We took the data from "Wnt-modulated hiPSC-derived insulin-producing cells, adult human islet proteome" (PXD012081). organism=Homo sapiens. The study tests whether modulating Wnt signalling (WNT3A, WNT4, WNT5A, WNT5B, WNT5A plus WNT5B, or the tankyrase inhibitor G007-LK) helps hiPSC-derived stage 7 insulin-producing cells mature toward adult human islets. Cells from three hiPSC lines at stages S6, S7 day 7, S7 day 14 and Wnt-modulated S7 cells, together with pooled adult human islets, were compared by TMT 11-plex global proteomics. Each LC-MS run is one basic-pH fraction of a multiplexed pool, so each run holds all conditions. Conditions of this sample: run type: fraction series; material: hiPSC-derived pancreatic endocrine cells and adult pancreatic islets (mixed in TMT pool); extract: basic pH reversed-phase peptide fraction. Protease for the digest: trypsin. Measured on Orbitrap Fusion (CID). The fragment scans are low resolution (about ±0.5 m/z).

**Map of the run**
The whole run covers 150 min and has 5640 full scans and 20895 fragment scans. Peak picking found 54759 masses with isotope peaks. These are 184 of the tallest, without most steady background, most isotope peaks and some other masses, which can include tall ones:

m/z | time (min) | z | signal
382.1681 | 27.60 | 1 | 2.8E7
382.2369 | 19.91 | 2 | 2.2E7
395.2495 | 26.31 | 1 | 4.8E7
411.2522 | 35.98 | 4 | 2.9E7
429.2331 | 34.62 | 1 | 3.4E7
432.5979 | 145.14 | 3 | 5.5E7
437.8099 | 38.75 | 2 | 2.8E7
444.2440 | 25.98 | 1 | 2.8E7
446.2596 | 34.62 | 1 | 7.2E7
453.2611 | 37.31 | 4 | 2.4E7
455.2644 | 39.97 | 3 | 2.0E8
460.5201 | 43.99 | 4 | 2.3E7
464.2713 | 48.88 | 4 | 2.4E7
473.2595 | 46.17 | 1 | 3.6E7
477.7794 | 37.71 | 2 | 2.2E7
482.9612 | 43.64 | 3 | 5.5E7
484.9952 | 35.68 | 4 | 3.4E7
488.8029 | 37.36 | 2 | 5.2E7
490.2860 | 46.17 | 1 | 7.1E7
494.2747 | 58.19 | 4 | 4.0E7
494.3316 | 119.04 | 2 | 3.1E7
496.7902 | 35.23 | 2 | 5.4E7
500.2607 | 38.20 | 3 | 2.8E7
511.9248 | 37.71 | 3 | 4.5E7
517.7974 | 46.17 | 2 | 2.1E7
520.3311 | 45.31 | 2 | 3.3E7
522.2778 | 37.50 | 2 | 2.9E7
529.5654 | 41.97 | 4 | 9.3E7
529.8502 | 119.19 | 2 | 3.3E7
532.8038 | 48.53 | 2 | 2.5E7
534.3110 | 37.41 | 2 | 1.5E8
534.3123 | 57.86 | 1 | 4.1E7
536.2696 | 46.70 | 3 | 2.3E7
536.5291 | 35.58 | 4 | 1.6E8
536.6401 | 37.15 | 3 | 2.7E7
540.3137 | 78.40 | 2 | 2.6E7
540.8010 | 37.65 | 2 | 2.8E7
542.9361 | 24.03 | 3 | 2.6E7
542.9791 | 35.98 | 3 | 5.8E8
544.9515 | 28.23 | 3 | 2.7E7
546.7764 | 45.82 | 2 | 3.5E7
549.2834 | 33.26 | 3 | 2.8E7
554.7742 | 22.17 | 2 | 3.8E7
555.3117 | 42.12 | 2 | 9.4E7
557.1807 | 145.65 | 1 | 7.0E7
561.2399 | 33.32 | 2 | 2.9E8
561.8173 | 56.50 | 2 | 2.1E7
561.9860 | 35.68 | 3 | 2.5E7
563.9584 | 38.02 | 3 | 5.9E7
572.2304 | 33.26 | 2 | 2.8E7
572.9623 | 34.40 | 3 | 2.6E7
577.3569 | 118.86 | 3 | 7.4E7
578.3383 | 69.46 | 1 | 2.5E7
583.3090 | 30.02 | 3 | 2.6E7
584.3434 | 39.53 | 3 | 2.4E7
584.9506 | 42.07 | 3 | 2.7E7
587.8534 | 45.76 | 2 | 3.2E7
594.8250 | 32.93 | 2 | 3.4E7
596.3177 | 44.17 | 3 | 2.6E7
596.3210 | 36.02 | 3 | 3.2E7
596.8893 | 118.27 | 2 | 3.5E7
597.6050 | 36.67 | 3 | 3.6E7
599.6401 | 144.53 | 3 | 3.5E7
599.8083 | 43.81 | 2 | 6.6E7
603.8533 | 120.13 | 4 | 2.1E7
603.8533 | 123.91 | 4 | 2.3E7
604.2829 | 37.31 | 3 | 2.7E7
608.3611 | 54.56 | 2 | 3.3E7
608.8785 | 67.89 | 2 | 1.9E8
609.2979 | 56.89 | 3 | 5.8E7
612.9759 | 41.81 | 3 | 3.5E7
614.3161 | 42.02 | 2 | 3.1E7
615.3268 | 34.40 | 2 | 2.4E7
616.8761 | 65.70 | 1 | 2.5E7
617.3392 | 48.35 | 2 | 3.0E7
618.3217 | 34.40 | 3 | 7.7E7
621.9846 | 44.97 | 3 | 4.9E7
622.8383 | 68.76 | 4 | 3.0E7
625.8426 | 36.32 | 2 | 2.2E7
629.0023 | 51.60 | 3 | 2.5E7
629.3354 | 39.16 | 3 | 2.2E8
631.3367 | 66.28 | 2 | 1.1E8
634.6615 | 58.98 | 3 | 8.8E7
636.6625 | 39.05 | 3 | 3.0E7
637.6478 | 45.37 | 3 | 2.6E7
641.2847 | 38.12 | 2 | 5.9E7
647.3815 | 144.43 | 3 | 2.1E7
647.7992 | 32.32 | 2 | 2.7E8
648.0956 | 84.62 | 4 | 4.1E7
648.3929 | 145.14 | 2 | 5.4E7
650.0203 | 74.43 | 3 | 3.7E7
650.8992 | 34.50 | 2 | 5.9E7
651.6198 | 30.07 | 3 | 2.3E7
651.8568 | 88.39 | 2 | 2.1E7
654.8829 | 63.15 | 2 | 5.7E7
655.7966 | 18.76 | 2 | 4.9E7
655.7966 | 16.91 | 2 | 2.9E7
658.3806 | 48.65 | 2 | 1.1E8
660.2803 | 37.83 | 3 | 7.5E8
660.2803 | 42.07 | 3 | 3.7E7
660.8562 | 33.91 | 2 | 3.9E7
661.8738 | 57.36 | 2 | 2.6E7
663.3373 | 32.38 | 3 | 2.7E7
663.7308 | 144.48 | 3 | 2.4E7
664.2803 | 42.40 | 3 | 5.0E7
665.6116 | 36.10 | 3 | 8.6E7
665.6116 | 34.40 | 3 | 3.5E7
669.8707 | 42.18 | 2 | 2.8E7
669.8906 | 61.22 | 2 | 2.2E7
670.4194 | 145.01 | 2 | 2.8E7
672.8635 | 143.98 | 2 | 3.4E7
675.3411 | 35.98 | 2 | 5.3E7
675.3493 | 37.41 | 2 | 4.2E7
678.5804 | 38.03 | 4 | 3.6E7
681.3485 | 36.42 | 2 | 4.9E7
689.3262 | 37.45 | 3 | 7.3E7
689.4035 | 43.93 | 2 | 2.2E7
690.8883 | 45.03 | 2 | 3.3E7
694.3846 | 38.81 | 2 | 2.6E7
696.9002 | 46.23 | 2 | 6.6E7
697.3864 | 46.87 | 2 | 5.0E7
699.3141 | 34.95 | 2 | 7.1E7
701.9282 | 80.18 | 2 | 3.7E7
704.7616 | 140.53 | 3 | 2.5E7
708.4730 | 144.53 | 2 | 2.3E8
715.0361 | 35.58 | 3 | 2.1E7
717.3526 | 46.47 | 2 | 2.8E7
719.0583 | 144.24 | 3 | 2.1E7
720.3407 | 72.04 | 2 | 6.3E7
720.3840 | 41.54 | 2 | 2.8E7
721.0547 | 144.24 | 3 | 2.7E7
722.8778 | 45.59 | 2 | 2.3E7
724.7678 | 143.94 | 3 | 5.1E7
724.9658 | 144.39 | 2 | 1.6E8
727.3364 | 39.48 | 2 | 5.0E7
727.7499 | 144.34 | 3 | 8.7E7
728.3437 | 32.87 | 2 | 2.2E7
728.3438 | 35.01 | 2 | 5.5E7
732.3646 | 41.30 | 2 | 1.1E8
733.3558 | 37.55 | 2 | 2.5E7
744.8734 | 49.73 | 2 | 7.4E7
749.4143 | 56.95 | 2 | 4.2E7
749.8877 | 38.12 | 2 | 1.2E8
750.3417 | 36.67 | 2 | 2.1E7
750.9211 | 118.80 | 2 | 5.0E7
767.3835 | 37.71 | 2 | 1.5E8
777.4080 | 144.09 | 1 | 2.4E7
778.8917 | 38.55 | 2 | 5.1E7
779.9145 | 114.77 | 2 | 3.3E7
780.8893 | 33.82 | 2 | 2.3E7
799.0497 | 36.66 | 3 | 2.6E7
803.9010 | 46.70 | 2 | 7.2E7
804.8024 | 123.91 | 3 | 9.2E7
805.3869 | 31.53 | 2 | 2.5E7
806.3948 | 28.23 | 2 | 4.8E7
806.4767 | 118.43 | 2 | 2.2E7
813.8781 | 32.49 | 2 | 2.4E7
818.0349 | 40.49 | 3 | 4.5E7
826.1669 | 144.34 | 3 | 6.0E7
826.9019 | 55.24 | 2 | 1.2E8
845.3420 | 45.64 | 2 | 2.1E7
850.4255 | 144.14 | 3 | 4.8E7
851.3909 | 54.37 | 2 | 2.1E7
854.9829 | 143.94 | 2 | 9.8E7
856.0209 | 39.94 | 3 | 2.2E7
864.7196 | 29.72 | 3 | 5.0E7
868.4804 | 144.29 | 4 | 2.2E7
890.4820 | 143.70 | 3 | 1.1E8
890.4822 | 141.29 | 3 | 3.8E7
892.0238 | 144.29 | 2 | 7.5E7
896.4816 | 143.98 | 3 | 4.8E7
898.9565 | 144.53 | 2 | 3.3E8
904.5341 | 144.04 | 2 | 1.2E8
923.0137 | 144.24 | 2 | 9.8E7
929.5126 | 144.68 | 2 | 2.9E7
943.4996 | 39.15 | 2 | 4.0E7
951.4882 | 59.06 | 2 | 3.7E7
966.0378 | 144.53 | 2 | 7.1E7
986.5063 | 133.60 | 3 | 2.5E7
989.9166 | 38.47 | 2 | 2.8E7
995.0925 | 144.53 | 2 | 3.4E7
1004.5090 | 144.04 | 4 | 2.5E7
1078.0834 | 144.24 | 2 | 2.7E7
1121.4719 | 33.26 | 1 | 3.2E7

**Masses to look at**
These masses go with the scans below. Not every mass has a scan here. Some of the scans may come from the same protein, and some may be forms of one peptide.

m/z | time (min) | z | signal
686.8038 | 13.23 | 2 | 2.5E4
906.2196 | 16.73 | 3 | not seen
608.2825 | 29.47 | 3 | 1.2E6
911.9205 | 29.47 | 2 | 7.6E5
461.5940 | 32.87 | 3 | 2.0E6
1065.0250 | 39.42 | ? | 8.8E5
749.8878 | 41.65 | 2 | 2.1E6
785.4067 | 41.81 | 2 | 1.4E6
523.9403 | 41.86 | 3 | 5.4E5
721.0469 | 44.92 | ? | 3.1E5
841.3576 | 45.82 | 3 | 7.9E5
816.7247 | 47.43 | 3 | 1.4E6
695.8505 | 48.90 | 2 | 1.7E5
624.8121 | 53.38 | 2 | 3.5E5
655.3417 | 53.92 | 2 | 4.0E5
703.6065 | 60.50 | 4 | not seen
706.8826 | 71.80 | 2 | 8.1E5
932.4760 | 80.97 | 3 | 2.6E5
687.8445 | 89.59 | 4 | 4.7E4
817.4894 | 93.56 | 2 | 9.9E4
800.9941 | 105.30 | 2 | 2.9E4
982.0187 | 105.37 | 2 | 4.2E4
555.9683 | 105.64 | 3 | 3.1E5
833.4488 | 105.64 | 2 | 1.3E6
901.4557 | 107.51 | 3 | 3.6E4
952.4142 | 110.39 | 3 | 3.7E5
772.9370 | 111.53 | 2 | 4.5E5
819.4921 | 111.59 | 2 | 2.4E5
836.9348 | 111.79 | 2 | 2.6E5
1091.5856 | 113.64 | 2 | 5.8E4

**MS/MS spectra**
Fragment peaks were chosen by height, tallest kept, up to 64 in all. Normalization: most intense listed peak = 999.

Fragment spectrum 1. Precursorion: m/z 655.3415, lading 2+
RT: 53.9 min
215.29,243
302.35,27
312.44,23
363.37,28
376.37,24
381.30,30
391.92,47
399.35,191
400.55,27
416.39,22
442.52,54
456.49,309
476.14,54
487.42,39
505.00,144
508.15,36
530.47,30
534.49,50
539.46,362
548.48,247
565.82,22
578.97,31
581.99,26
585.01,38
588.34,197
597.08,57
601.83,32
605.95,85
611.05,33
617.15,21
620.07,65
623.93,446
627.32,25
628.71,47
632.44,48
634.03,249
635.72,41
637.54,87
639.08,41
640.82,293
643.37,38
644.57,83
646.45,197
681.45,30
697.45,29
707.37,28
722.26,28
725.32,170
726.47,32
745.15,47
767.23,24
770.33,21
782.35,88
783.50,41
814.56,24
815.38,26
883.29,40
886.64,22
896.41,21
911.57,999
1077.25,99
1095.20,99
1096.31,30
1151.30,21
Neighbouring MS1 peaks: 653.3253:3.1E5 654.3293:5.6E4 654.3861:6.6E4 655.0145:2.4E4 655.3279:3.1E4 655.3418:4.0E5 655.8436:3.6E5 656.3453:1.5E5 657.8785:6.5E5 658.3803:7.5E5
Ranking:
1. (tmt)-WATHGEPSPV (prob. 99%)
Interpreted peaks: y2 (215.29), y3 (302.35), y4-H2O (381.30), y4 (399.35), b1 (416.39), b6++ (456.49), b2 (487.42), b7++ (505.00), b8-H2O++ (539.46), b8++ (548.48), b3 (588.34), prec-H2O++ (646.45), a4 (697.45), b4-H2O (707.37), y7 (722.26), b4 (725.32), b4 isotope (726.47), b5 (782.35), b5 isotope (783.50), b6 (911.57)

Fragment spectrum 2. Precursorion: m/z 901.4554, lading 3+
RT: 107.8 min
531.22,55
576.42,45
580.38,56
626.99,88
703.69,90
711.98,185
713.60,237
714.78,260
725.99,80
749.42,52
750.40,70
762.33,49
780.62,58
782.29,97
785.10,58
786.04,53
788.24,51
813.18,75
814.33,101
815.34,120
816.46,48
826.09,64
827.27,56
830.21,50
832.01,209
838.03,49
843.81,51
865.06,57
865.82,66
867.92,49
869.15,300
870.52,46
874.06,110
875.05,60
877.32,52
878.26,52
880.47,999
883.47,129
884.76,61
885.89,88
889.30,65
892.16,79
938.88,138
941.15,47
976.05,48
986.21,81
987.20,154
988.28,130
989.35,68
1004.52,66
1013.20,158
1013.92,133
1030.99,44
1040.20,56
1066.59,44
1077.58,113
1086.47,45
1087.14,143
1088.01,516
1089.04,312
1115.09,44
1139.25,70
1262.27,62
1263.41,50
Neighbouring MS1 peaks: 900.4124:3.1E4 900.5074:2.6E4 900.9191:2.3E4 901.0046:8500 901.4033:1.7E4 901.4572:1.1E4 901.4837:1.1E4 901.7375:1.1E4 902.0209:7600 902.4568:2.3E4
Ranking:
1. (tmt)-SK(tmt)YPGC(cam)TPTIVVDAM(ox)C(cam)C(cam)LR (prob. 90%)
Interpreted peaks: y10++ or b7++ (626.99), y12++ or b9++ (725.99), b10++ (782.29), b11++ (832.01), b13++ (938.88)

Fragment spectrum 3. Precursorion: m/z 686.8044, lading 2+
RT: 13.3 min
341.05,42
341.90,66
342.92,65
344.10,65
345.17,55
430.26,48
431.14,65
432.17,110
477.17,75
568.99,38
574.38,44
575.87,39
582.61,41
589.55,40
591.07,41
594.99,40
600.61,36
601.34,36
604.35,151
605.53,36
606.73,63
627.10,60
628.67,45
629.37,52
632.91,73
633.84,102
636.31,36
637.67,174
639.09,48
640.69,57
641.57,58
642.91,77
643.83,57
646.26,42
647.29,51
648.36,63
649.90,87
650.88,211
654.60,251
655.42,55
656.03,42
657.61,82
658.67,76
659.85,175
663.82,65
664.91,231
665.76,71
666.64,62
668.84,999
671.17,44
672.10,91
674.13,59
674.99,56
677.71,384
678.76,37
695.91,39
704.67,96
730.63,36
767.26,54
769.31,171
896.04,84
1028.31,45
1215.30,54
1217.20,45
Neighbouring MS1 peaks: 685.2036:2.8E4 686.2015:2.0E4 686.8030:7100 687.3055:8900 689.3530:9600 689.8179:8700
Ranking:
1. (tmt)-DSGDYEC(cam)AAR (prob. 98%)
Interpreted peaks: b1 (345.17), b2 (432.17), y4 (477.17), b4 (604.35), b4 isotope (605.53), prec-H2O++ (677.71), b5 (767.26), y6 (769.31)

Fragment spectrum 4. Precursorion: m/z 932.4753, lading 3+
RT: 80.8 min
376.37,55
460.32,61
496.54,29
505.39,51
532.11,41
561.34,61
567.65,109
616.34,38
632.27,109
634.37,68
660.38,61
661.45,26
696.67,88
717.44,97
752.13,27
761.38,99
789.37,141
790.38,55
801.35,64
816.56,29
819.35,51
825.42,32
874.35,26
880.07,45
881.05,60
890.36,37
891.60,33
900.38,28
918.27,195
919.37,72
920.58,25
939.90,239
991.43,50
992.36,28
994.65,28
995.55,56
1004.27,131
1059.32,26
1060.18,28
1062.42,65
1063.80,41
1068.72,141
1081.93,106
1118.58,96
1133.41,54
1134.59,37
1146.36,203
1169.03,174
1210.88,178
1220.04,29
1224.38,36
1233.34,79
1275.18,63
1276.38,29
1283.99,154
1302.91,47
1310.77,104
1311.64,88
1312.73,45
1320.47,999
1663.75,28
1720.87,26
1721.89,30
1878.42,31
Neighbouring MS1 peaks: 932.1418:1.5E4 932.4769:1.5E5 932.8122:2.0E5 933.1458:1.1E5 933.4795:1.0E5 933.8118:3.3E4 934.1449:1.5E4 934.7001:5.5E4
Ranking:
1. (tmt)-TETVEEPMEEEEAAK(tmt)EEK(tmt) (prob. 99%)
Interpreted peaks: b3 (561.34), y6++ (567.65), a4 or y7++ (632.27), y3 (634.37), b4 (660.38), b4 isotope (661.45), y8++ (696.67), y9++ or a5 (761.38), b5 (789.37), b5 isotope (790.38), y10++ (825.42), b6-H2O (900.38), b6 (918.27), b6 isotope (919.37), y12++ (939.90), y4 (991.43), y4 isotope (992.36), y13++ (1004.27), y14-H2O++ (1059.32), y5 (1062.42), y14++ (1068.72), b15++ (1081.93), y6 (1133.41), y6 isotope (1134.59), b8 (1146.36), y16++ (1169.03), b17++ (1210.88)

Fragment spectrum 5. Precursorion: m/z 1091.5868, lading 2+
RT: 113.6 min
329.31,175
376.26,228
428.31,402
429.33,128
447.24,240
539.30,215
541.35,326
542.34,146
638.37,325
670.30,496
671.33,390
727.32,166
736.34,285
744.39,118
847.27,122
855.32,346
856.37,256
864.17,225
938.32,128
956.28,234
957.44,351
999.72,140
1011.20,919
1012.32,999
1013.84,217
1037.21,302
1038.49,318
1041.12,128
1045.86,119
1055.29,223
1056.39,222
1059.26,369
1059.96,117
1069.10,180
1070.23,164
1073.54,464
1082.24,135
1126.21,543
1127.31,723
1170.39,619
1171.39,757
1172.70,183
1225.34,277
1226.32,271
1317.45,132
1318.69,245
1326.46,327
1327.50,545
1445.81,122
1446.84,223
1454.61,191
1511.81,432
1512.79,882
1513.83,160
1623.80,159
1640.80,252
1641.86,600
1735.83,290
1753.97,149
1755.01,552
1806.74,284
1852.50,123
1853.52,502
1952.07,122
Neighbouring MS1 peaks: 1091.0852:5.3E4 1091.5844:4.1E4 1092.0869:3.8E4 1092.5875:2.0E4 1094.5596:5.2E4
Ranking:
1. (tmt)-VVIEGQTVDFQC(cam)EAK(tmt) isolated at M+1 (prob. 98%)
Interpreted peaks: b1 (329.31), y1 (376.26), b2 (428.31), b2 isotope (429.33), y2 (447.24), b3 (541.35), b3 isotope (542.34), b4 (670.30), b5 (727.32), y4 (736.34), y5-NH3 (847.27), b6 (855.32), y5 (864.17), b7-H2O (938.32), b7 (956.28), y6 (1011.20), b8 (1055.29), prec-H2O++ (1082.24), y7 (1126.21), b9 (1170.39), y8 (1225.34), b10 (1317.45), y9 (1326.46), b11 (1445.81), y10 (1454.61), y11 (1511.81), y12 (1640.80), y13-H2O (1735.83)

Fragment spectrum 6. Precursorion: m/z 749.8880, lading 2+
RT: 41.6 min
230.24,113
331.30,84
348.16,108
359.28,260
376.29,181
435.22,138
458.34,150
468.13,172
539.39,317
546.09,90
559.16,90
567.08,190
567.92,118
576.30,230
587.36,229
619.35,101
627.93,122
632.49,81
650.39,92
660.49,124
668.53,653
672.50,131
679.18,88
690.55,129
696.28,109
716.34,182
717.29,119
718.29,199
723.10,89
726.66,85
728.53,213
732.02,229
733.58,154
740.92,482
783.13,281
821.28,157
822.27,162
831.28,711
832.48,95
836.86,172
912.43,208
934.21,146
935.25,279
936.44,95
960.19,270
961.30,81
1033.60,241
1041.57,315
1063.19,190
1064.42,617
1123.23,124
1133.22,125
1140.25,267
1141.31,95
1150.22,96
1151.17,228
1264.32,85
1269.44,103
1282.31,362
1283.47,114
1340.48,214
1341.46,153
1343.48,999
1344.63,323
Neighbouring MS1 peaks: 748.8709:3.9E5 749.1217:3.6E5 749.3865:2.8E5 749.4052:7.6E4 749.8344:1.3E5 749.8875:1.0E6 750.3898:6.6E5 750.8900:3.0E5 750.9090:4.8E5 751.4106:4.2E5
Ranking:
1. (tmt)-EVEEDEYK(tmt) (prob. 99%)
Interpreted peaks: a1 (331.30), b1 (359.28), y1 (376.29), b2 (458.34), y2 (539.39), a3 (559.16), b3 (587.36), y3-H2O (650.39), y3 (668.53), b4 (716.34), prec-H2O++ (740.92), b5 (831.28), b5 isotope (832.48), y5 (912.43), y6 (1041.57)

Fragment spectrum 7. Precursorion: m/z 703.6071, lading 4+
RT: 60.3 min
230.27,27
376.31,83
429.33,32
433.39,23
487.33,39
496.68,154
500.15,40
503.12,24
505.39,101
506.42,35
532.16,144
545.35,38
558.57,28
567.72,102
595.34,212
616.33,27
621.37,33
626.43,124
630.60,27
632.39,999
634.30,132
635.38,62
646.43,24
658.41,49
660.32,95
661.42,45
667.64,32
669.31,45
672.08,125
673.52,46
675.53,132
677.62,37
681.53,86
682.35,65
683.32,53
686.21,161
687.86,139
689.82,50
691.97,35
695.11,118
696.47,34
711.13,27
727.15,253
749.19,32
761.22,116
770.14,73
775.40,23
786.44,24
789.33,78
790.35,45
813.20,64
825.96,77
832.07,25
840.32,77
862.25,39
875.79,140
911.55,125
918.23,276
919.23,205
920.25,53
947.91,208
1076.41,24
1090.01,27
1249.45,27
Relative to scan 4, this peptide measures about 16.00 Da heavier. Recurring here: scan 4's b4, b5, b6, y3, y6++ and y8++. Shifted by that mass, divided by the ion's charge: scan 4's y12++ to 947.91, y14++ to 1076.41.
Ranking:
1. (tmt)-TETVEEPM(ox)EEEEAAK(tmt)EEK(tmt) (prob. 99%)
Interpreted peaks: y1 (376.31), y4++ (496.68), y2 (505.39), y2 isotope (506.42), y5++ (532.16), y6++ (567.72), y3-H2O (616.33), y3 (634.30), y3 isotope (635.38), b9++ (646.43), b4 (660.32), b4 isotope (661.42), y8++ (696.47), y9++ (761.22), b11++ (775.40), b5 (789.33), b5 isotope (790.35), b13++ (875.79), b6 (918.23), b6 isotope (919.23), y12++ (947.91), y14++ (1076.41)

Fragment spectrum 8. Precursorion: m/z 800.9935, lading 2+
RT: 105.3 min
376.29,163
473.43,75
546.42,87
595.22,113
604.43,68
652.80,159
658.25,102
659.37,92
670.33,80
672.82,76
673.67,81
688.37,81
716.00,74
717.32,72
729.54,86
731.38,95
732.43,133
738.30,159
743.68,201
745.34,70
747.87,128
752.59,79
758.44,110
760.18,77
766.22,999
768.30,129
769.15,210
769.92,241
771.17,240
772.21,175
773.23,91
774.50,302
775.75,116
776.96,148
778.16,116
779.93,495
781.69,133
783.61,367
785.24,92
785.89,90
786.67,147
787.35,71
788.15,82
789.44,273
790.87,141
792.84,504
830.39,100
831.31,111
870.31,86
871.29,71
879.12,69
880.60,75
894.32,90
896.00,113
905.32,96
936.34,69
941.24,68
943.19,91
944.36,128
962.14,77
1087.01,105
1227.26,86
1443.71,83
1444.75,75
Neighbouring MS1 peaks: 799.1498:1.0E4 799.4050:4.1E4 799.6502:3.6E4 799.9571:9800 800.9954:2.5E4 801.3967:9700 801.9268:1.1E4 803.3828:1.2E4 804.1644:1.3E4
Ranking:
1. (tmt)-SNNLIVANLGK(tmt) (prob. 90%)
Interpreted peaks: y1 (376.29), y3 (546.42), b4 (658.25), y5 (731.38), prec-NH3++ (792.84), y6 (830.39)

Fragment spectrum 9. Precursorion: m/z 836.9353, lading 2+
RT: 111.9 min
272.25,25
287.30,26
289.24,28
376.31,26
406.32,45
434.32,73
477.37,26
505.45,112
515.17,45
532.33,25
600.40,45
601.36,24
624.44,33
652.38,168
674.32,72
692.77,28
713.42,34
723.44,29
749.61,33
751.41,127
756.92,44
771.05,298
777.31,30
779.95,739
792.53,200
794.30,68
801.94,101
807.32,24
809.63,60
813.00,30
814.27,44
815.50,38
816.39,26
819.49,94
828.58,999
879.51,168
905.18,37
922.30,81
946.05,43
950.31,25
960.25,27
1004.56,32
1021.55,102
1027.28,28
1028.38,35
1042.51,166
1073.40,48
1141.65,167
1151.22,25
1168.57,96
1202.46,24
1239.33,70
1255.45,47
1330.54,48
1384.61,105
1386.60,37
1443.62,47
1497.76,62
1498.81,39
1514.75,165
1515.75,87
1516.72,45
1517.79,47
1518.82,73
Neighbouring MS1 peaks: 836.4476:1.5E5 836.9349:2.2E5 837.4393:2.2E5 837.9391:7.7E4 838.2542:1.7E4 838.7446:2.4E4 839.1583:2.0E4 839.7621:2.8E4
Ranking:
1. (tmt)-GFAFVQYVNERN (prob. 99%)
Interpreted peaks: b1 (287.30), y2 (289.24), a2 (406.32), b2 (434.32), a3 (477.37), b3 (505.45), y4-NH3 (515.17), y4 (532.33), a4 (624.44), b4 (652.38), a5 (723.44), b5 (751.41), b11++ (771.05), y6-NH3 (777.31), y6 (794.30), b6 (879.51), y7 (922.30), y8-NH3 (1004.56), y8 (1021.55), b7 (1042.51), b8 (1141.65), y9 (1168.57), b10 (1384.61), y11 (1386.60)

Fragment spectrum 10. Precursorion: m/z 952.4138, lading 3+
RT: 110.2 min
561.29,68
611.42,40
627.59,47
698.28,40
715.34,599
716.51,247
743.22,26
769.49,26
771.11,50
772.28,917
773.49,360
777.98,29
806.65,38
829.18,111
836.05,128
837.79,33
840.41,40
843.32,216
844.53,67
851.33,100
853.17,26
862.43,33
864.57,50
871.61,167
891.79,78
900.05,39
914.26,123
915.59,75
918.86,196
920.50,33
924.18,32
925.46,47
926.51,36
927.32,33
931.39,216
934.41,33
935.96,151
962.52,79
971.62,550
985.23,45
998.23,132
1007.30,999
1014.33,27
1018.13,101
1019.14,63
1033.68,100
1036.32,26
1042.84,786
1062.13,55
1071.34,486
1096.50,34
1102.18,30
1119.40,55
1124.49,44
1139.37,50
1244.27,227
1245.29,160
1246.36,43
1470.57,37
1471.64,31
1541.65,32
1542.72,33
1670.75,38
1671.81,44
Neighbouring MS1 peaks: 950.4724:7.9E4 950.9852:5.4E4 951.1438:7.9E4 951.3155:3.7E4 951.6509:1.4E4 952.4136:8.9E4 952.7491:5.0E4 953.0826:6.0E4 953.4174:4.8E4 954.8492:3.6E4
Ranking:
1. (tmt)-FSFC(cam)C(cam)SPEPEAEAEAAAGPGPC(cam)ER (prob. 99%)
Interpreted peaks: y4 (561.29), b3 (611.42), y6-NH3 (698.28), y6 (715.34), y6 isotope (716.51), y7 (772.28), b12++ (836.05), y8 (843.32), b13++ (871.61), y9 (914.26), b5 (931.39), b14++ (935.96), b15++ (971.62), b16++ (1007.30), b6 (1018.13), b6 isotope (1019.14), b17-H2O++ or y20-H2O++ (1033.68), y20++ or b17++ (1042.84), b18++ (1071.34), y11-H2O (1096.50), b19++ (1119.40), b8 (1244.27), b8 isotope (1245.29), b10 (1470.57), b10 isotope (1471.64), b11 (1541.65), b11 isotope (1542.72), b12 (1670.75), b12 isotope (1671.81)

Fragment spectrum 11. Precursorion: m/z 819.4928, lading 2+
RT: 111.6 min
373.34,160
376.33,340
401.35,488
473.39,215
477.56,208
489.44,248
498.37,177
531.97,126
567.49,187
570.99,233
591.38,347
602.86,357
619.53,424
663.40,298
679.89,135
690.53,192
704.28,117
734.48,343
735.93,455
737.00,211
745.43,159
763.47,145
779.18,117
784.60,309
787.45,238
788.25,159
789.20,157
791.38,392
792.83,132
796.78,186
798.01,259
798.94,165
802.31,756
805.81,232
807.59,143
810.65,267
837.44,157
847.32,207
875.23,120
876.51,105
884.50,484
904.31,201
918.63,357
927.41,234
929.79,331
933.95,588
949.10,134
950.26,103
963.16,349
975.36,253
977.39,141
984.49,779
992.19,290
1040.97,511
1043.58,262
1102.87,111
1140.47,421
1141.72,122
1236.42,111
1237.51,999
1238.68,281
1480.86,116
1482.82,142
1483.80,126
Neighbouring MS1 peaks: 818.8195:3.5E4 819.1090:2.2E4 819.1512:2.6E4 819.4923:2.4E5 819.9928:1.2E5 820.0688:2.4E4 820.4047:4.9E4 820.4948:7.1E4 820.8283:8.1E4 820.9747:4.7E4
Ranking:
1. (tmt)-GNPPPVIAWTK(tmt) (prob. 99%)
Interpreted peaks: a2 (373.34), y1 (376.33), b2 (401.35), b3 (498.37), y8++ (570.99), y9++ (619.53), y3 (663.40), y4 (734.48), b6 (791.38), prec-H2O++ (810.65), y5 (847.32), b8 (975.36), y7 (1043.58), y8 (1140.47), y9 (1237.51), y9 isotope (1238.68)

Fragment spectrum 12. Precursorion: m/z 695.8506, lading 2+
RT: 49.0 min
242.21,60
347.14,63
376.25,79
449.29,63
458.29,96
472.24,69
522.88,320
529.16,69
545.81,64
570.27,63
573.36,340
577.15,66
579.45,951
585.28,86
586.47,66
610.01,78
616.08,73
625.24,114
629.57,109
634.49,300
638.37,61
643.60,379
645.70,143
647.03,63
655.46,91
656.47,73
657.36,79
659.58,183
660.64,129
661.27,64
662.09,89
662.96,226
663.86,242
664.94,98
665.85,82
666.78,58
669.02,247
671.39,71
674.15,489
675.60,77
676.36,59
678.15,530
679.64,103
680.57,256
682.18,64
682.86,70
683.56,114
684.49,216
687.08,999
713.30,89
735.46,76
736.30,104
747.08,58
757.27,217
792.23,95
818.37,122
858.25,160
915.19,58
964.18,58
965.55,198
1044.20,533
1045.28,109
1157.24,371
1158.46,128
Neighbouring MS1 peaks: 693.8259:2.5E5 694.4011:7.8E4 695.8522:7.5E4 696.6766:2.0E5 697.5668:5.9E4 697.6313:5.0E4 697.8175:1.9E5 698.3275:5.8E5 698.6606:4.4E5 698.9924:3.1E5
Ranking:
1. (tmt)-EVDPSTGELQS (prob. 99%)
Interpreted peaks: y3 (347.14), b2 (458.29), b3 (573.36), y6-H2O (616.08), y6 (634.49), prec-H2O++ (687.08), b5 (757.27), y8 (818.37), b6 (858.25), b8 (1044.20), b8 isotope (1045.28), b9 (1157.24)

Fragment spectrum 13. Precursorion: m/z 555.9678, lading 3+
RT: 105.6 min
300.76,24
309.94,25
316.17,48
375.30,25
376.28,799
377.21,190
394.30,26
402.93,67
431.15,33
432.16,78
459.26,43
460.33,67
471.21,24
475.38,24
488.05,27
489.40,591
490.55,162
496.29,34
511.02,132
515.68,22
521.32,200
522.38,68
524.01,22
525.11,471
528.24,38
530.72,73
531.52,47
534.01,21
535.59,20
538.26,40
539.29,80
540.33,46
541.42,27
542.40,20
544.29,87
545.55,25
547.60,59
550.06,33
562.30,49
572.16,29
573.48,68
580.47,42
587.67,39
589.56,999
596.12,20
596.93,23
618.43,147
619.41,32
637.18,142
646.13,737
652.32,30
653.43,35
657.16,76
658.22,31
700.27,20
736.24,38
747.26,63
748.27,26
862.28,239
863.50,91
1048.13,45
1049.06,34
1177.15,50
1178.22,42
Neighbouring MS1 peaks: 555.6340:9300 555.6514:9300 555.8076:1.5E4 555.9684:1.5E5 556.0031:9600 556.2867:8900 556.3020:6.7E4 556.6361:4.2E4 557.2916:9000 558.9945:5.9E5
Ranking:
1. (tmt)-YGAPEDWELK(tmt) (prob. 99%)
Interpreted peaks: y1 (376.28), y1 isotope (377.21), y5++ (460.33), y2 (489.40), y2 isotope (490.55), b3 (521.32), b3 isotope (522.38), y6++ or b7++ (525.11), y7++ (573.48), b8++ (589.56), y3 or b4 (618.43), y9++ or b9-H2O++ (637.18), b9++ (646.13), b5 (747.26), b5 isotope (748.27), b6 (862.28)

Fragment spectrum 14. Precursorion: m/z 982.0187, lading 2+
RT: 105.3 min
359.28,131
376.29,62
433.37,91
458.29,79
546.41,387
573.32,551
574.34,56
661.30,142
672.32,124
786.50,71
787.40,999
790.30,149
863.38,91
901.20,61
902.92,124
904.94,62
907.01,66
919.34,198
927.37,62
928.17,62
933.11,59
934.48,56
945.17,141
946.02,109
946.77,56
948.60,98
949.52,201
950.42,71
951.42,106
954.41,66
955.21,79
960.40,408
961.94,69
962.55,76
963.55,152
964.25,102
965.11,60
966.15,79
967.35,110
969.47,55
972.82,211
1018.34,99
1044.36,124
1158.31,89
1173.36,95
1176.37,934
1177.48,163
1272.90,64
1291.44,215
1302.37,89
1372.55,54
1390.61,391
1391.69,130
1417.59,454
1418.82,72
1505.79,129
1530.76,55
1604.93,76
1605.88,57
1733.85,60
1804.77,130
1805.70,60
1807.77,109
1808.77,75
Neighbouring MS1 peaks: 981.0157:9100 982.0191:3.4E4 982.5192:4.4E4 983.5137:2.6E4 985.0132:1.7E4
Ranking:
1. (tmt)-EVDVDGTVEEDLGK(tmt) (prob. 99%)
Interpreted peaks: b1 or y1-NH3 (359.28), y1 (376.29), y2 (433.37), b2 (458.29), y3 (546.41), b3 (573.32), b3 isotope (574.34), y4 (661.30), b4 (672.32), b5 (787.40), y5 (790.30), y6 (919.34), b7-H2O (927.37), b7 (945.17), b7 isotope (946.02), prec-H2O++ (972.82), y7 (1018.34), b8 (1044.36), b9 (1173.36), y9 (1176.37), y9 isotope (1177.48), y10 (1291.44), b10 (1302.37), y11-H2O (1372.55), y11 (1390.61), y11 isotope (1391.69), b11 (1417.59), y12 (1505.79), b12 (1530.76), y13 (1604.93), y13 isotope (1605.88)

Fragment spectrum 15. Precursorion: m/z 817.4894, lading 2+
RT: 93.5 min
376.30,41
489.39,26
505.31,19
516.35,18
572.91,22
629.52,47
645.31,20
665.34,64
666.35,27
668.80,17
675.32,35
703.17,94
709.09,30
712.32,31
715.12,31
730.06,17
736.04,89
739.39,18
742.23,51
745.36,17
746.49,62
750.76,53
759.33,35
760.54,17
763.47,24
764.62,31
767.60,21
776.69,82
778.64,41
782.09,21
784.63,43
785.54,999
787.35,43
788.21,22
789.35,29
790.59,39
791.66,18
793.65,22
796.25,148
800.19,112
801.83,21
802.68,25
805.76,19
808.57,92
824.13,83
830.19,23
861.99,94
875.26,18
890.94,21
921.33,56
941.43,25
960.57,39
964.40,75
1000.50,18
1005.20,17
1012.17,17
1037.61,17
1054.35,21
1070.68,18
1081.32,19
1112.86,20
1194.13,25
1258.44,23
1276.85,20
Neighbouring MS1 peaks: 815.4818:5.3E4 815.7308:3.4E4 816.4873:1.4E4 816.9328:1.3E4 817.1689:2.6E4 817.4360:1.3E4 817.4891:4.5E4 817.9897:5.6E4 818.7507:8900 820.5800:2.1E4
Ranking:
1. (tmt)-QSALM(ox)VNGVLK(tmt) (prob. 90%)
Interpreted peaks: y1 (376.30), y2 (489.39), b4 (629.52), b5 (776.69), prec-H2O++ (808.57), y10 (1276.85)

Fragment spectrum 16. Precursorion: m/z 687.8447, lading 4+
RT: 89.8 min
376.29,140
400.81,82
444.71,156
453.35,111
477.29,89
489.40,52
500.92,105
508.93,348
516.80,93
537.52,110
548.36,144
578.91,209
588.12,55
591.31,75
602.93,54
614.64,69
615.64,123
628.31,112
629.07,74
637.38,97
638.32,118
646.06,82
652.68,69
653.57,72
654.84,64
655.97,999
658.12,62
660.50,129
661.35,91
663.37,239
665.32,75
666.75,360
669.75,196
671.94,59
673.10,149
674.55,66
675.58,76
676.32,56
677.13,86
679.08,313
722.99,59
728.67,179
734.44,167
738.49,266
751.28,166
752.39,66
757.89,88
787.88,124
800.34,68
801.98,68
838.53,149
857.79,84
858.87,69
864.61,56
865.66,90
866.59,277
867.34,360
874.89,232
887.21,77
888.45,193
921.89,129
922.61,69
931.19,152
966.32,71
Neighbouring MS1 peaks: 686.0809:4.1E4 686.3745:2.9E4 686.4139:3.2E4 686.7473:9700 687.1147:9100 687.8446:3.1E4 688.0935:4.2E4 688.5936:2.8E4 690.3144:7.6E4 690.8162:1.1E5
Ranking:
1. (tmt)-DFVC(cam)HQGTVLSC(cam)DISHDATK(tmt) (prob. 99%)
Interpreted peaks: y1 (376.29), y5++ (400.81), b5++ or y6++ (444.71), y2 (477.29), y7++ (500.92), b6++ (508.93), b7++ (537.52), y3 (548.36), b3 (591.31), b9++ (637.38), y9++ (638.32), y4 (663.37), y16+++ (666.75), y11++ (738.49), b4 (751.28), b4 isotope (752.39), y12++ (787.88), y5 (800.34), y13++ (838.53), y14++ (867.34), b13++ (874.89), b5 (888.45), y15++ (931.19)

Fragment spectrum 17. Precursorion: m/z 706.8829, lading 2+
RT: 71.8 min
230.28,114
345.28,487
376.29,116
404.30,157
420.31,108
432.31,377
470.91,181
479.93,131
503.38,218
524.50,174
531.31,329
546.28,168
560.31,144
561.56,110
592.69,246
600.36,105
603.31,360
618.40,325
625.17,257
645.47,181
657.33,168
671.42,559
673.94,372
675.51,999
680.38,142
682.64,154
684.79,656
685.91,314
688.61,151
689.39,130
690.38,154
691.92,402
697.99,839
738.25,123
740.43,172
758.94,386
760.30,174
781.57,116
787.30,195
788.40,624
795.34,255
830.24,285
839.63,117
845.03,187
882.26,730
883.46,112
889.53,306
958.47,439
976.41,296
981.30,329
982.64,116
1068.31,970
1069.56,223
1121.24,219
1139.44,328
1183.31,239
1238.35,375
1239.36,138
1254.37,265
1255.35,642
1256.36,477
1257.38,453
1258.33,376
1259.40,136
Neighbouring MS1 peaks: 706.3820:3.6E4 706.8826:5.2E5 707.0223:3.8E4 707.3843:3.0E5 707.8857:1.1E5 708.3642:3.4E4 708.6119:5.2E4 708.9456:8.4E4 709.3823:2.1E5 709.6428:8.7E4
Ranking:
1. (tmt)-DSVSGITSYVR (prob. 99%)
Interpreted peaks: b1 (345.28), a2 (404.30), y3-NH3 (420.31), b2 (432.31), a3 (503.38), y4 (524.50), b3 (531.31), b4-H2O (600.36), b4 (618.40), y5 (625.17), b5-H2O (657.33), b5 (675.51), prec-H2O++ (697.99), y6 (738.25), b6 (788.40), y7 (795.34), y8 (882.26), y8 isotope (883.46), b7 (889.53), b8-H2O (958.47), b8 (976.41), y9 (981.30), y10 (1068.31), b9 (1139.44)

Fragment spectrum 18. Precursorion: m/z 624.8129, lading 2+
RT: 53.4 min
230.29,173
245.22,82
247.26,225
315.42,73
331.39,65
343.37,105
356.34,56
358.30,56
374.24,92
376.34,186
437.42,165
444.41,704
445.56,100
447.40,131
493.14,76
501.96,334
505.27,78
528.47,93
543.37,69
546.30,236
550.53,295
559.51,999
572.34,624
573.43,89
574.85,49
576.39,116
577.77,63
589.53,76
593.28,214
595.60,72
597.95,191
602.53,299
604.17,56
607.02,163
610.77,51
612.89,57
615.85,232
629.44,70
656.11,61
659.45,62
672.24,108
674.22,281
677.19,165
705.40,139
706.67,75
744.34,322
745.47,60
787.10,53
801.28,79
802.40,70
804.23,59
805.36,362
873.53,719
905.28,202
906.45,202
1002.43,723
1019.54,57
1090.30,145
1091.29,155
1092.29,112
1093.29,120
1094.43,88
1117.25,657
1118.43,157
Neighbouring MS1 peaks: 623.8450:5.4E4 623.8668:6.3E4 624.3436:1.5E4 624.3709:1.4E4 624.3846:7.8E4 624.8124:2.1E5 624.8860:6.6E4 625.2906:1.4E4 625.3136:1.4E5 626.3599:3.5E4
Ranking:
1. (tmt)-TIQGDEEDL (prob. 99%)
Interpreted peaks: y2 (247.26), b1 (331.39), y3-H2O (358.30), y3 (376.34), b2 (444.41), b2 isotope (445.56), y4 (505.27), b3 (572.34), b3 isotope (573.43), prec-H2O++ (615.85), b4 (629.44), y6-H2O (659.45), y6 (677.19), b5 (744.34), b5 isotope (745.47), y7 (805.36), b6 (873.53), b7 (1002.43)

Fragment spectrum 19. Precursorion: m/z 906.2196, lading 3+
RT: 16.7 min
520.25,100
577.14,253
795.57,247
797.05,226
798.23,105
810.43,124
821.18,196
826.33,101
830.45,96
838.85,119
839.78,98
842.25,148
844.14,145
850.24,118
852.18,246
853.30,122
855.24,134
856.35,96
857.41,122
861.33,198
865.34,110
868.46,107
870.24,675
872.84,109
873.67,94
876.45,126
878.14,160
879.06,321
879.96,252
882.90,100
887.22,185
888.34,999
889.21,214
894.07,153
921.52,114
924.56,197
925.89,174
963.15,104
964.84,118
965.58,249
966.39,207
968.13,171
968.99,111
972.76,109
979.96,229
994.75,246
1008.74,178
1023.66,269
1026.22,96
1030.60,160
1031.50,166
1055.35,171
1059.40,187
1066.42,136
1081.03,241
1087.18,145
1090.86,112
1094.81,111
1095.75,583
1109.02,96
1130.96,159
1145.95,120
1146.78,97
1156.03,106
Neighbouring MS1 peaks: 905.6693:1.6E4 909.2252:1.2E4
Ranking: unidentified

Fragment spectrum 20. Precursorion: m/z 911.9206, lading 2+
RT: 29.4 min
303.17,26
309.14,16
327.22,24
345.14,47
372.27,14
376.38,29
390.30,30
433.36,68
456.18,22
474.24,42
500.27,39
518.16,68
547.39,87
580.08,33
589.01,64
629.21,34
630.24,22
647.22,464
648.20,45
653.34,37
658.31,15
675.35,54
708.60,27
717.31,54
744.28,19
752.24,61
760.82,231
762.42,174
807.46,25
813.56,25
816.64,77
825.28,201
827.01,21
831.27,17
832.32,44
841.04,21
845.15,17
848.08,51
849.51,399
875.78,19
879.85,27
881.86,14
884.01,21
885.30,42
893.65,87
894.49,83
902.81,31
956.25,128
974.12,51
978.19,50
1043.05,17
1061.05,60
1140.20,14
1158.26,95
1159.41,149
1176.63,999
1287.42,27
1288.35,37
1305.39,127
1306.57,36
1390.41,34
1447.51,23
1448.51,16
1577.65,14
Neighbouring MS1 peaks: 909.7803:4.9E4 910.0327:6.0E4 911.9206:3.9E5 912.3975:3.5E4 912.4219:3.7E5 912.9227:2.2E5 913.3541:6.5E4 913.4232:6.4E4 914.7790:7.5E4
Ranking:
1. (ac)-MESQEPTESSQNGK(tmt) (prob. 99%)
Interpreted peaks: b2 (303.17), y1 (376.38), b3 (390.30), y2 (433.36), b4-H2O (500.27), b4 (518.16), y3 (547.39), y9++ (589.01), b5-H2O (629.21), b5 (647.22), b5 isotope (648.20), y10++ (653.34), y4 (675.35), y11++ (717.31), y12++ (760.82), y5 (762.42), y13++ (825.28), y6-NH3 (832.32), y6 (849.51), prec-H2O++ (902.81), b8-H2O (956.25), y9-NH3 (1159.41), y9 (1176.63), y10 (1305.39), y10 isotope (1306.57), b12 (1390.41), b13 (1447.51), b13 isotope (1448.51)

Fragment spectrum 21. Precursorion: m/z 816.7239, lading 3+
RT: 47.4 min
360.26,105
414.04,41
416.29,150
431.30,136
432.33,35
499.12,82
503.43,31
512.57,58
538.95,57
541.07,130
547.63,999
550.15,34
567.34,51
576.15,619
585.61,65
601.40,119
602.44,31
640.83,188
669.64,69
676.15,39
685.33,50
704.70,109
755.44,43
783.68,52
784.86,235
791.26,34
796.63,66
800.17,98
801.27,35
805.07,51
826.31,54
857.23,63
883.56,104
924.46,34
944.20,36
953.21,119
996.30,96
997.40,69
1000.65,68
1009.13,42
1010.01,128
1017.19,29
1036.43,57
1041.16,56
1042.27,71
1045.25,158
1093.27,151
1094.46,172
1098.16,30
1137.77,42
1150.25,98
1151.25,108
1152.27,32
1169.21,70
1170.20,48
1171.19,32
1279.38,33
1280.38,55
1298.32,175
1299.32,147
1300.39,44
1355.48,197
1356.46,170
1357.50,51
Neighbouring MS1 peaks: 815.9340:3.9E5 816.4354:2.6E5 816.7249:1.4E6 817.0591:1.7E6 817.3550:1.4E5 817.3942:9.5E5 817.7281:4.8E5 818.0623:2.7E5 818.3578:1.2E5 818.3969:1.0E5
Ranking:
1. (tmt)-GEPGDDGPSGAEGPP(ox)GPQGLAGQR (prob. 90%)
Interpreted peaks: y3 (360.26), b2 (416.29), y4 (431.30), y4 isotope (432.33), y11++ (547.63), y12++ (576.15), y6 (601.40), y6 isotope (602.44), b5 (685.33), y15++ (704.70), b6 (800.17), b6 isotope (801.27), y8 (826.31), b7 (857.23), y9 (883.56), b18++ (924.46), b19++ (953.21), y10 (996.30), y10 isotope (997.40), b21++ (1045.25), y11 (1093.27), y12 (1150.25), b12 (1298.32), b12 isotope (1299.32), b13 (1355.48), b13 isotope (1356.46)

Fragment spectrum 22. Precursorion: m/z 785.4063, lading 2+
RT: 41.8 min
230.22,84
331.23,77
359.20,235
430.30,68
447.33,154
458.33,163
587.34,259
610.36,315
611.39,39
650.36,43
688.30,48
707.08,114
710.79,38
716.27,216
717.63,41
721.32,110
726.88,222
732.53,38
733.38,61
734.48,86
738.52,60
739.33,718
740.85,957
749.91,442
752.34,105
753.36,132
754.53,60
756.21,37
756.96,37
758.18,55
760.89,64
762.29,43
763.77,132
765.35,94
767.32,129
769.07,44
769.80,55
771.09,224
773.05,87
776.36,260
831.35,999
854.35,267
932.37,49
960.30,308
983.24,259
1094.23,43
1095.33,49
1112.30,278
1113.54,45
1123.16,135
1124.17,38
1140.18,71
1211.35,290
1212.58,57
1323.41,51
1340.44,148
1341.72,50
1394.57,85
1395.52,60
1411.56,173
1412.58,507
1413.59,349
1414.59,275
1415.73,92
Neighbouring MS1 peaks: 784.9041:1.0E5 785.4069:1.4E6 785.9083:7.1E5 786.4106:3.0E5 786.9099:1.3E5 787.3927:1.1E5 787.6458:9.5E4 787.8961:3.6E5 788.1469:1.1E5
Against scan 6, this peptide measures about 71.04 Da heavier. Recurring here: that scan's b1, b2, b3, b4 and b5. Moved by the same mass: scan 6's y1 to 447.33 (y2 here), y2 to 610.36 (y3 here), y3 to 739.33 (y4 here), y5 to 983.24 (y6 here), y6 to 1112.30 (y7 here).
Ranking:
1. (tmt)-EVEEDEYK(tmt)A (prob. 99%)
Interpreted peaks: a1 (331.23), b1 (359.20), y2 (447.33), b2 (458.33), b3 (587.34), y3 (610.36), y3 isotope (611.39), a4 (688.30), b4 (716.27), y4-H2O (721.32), y4 (739.33), b8++ (740.85), prec-H2O++ (776.36), b5 (831.35), y5 (854.35), a6 (932.37), b6 (960.30), y6 (983.24), y7 (1112.30), y8 (1211.35)

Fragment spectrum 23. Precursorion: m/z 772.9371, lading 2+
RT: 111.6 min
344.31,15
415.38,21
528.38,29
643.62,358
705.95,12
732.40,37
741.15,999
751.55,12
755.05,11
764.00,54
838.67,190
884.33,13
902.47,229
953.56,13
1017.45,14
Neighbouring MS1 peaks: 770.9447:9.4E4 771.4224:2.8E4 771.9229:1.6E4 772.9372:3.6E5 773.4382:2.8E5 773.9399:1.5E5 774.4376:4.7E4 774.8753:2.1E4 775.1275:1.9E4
Ranking:
1. (tmt)-NALDPM(ox)SVLLAR (prob. 90%)
Interpreted peaks: b1 (344.31), b2 (415.38), b3 (528.38), b4 (643.62), prec-H2O++ (764.00), y8 (902.47)

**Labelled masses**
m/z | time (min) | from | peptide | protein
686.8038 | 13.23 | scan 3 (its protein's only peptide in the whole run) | (tmt)-DSGDYEC(cam)AAR | PDGFRA (rests on one peptide)
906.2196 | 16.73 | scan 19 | no label | -
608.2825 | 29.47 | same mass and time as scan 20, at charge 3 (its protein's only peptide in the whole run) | (ac)-MESQEPTESSQNGK(tmt) | NUDT5 (rests on one peptide)
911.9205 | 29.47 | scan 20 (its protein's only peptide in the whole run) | (ac)-MESQEPTESSQNGK(tmt) | NUDT5 (rests on one peptide)
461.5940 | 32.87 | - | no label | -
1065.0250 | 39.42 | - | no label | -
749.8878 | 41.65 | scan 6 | (tmt)-EVEEDEYK(tmt) | HSP90B1
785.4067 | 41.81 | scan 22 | (tmt)-EVEEDEYK(tmt)A | HSP90B1
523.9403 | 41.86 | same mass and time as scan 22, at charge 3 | (tmt)-EVEEDEYK(tmt)A | HSP90B1
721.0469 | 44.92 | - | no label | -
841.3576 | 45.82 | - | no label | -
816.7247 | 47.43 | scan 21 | (tmt)-GEPGDDGPSGAEGPP(ox)GPQGLAGQR | COL2A1
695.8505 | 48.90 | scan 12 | (tmt)-EVDPSTGELQS | SQSTM1
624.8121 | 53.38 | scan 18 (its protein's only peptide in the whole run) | (tmt)-TIQGDEEDL | NAPA (rests on one peptide)
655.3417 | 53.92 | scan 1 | (tmt)-WATHGEPSPV | GFPT1
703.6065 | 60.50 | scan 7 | (tmt)-TETVEEPM(ox)EEEEAAK(tmt)EEK(tmt) | HSP90B1
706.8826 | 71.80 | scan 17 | (tmt)-DSVSGITSYVR | APAF1
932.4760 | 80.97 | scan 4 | (tmt)-TETVEEPMEEEEAAK(tmt)EEK(tmt) | HSP90B1
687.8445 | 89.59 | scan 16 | (tmt)-DFVC(cam)HQGTVLSC(cam)DISHDATK(tmt) | APAF1
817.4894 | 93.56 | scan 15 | (tmt)-QSALM(ox)VNGVLK(tmt) | SMARCA4
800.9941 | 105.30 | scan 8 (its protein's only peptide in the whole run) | (tmt)-SNNLIVANLGK(tmt) | VPS13D (rests on one peptide)
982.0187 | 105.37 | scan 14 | (tmt)-EVDVDGTVEEDLGK(tmt) | HSP90B1
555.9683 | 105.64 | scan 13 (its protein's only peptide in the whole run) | (tmt)-YGAPEDWELK(tmt) | TBCE (rests on one peptide)
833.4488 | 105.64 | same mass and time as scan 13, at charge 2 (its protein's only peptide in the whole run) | (tmt)-YGAPEDWELK(tmt) | TBCE (rests on one peptide)
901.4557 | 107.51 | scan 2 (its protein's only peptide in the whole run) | (tmt)-SK(tmt)YPGC(cam)TPTIVVDAM(ox)C(cam)C(cam)LR | FAM120B (rests on one peptide)
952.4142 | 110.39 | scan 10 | (tmt)-FSFC(cam)C(cam)SPEPEAEAEAAAGPGPC(cam)ER | SQSTM1
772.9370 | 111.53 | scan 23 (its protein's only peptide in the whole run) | (tmt)-NALDPM(ox)SVLLAR | PRCP (rests on one peptide)
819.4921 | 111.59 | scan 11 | (tmt)-GNPPPVIAWTK(tmt) | PXDN
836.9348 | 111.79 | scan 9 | (tmt)-GFAFVQYVNERN | HNRNPC
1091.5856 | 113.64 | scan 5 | (tmt)-VVIEGQTVDFQC(cam)EAK(tmt) isolated at M+1 | PXDN

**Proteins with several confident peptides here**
- Scans 4, 6, 7, 14 and 22: 4 peptides of Endoplasmin (HSP90B1, P14625). These scans cover residues 24-37, 286-303 and 349-357 of its 803 residues.
- Scans 5 and 11: 2 peptides of Peroxidasin homolog (PXDN, Q92626). These scans cover residues 443-468 of its 1479 residues.
- Scans 10 and 12: 2 peptides of Sequestosome-1 (SQSTM1, Q13501). These scans cover residues 23-46 and 345-355 of its 440 residues.
- Scans 16 and 17: 2 peptides of Apoptotic protease-activating factor 1 (APAF1, O14727). These scans cover residues 101-111 and 1080-1099 of its 1248 residues.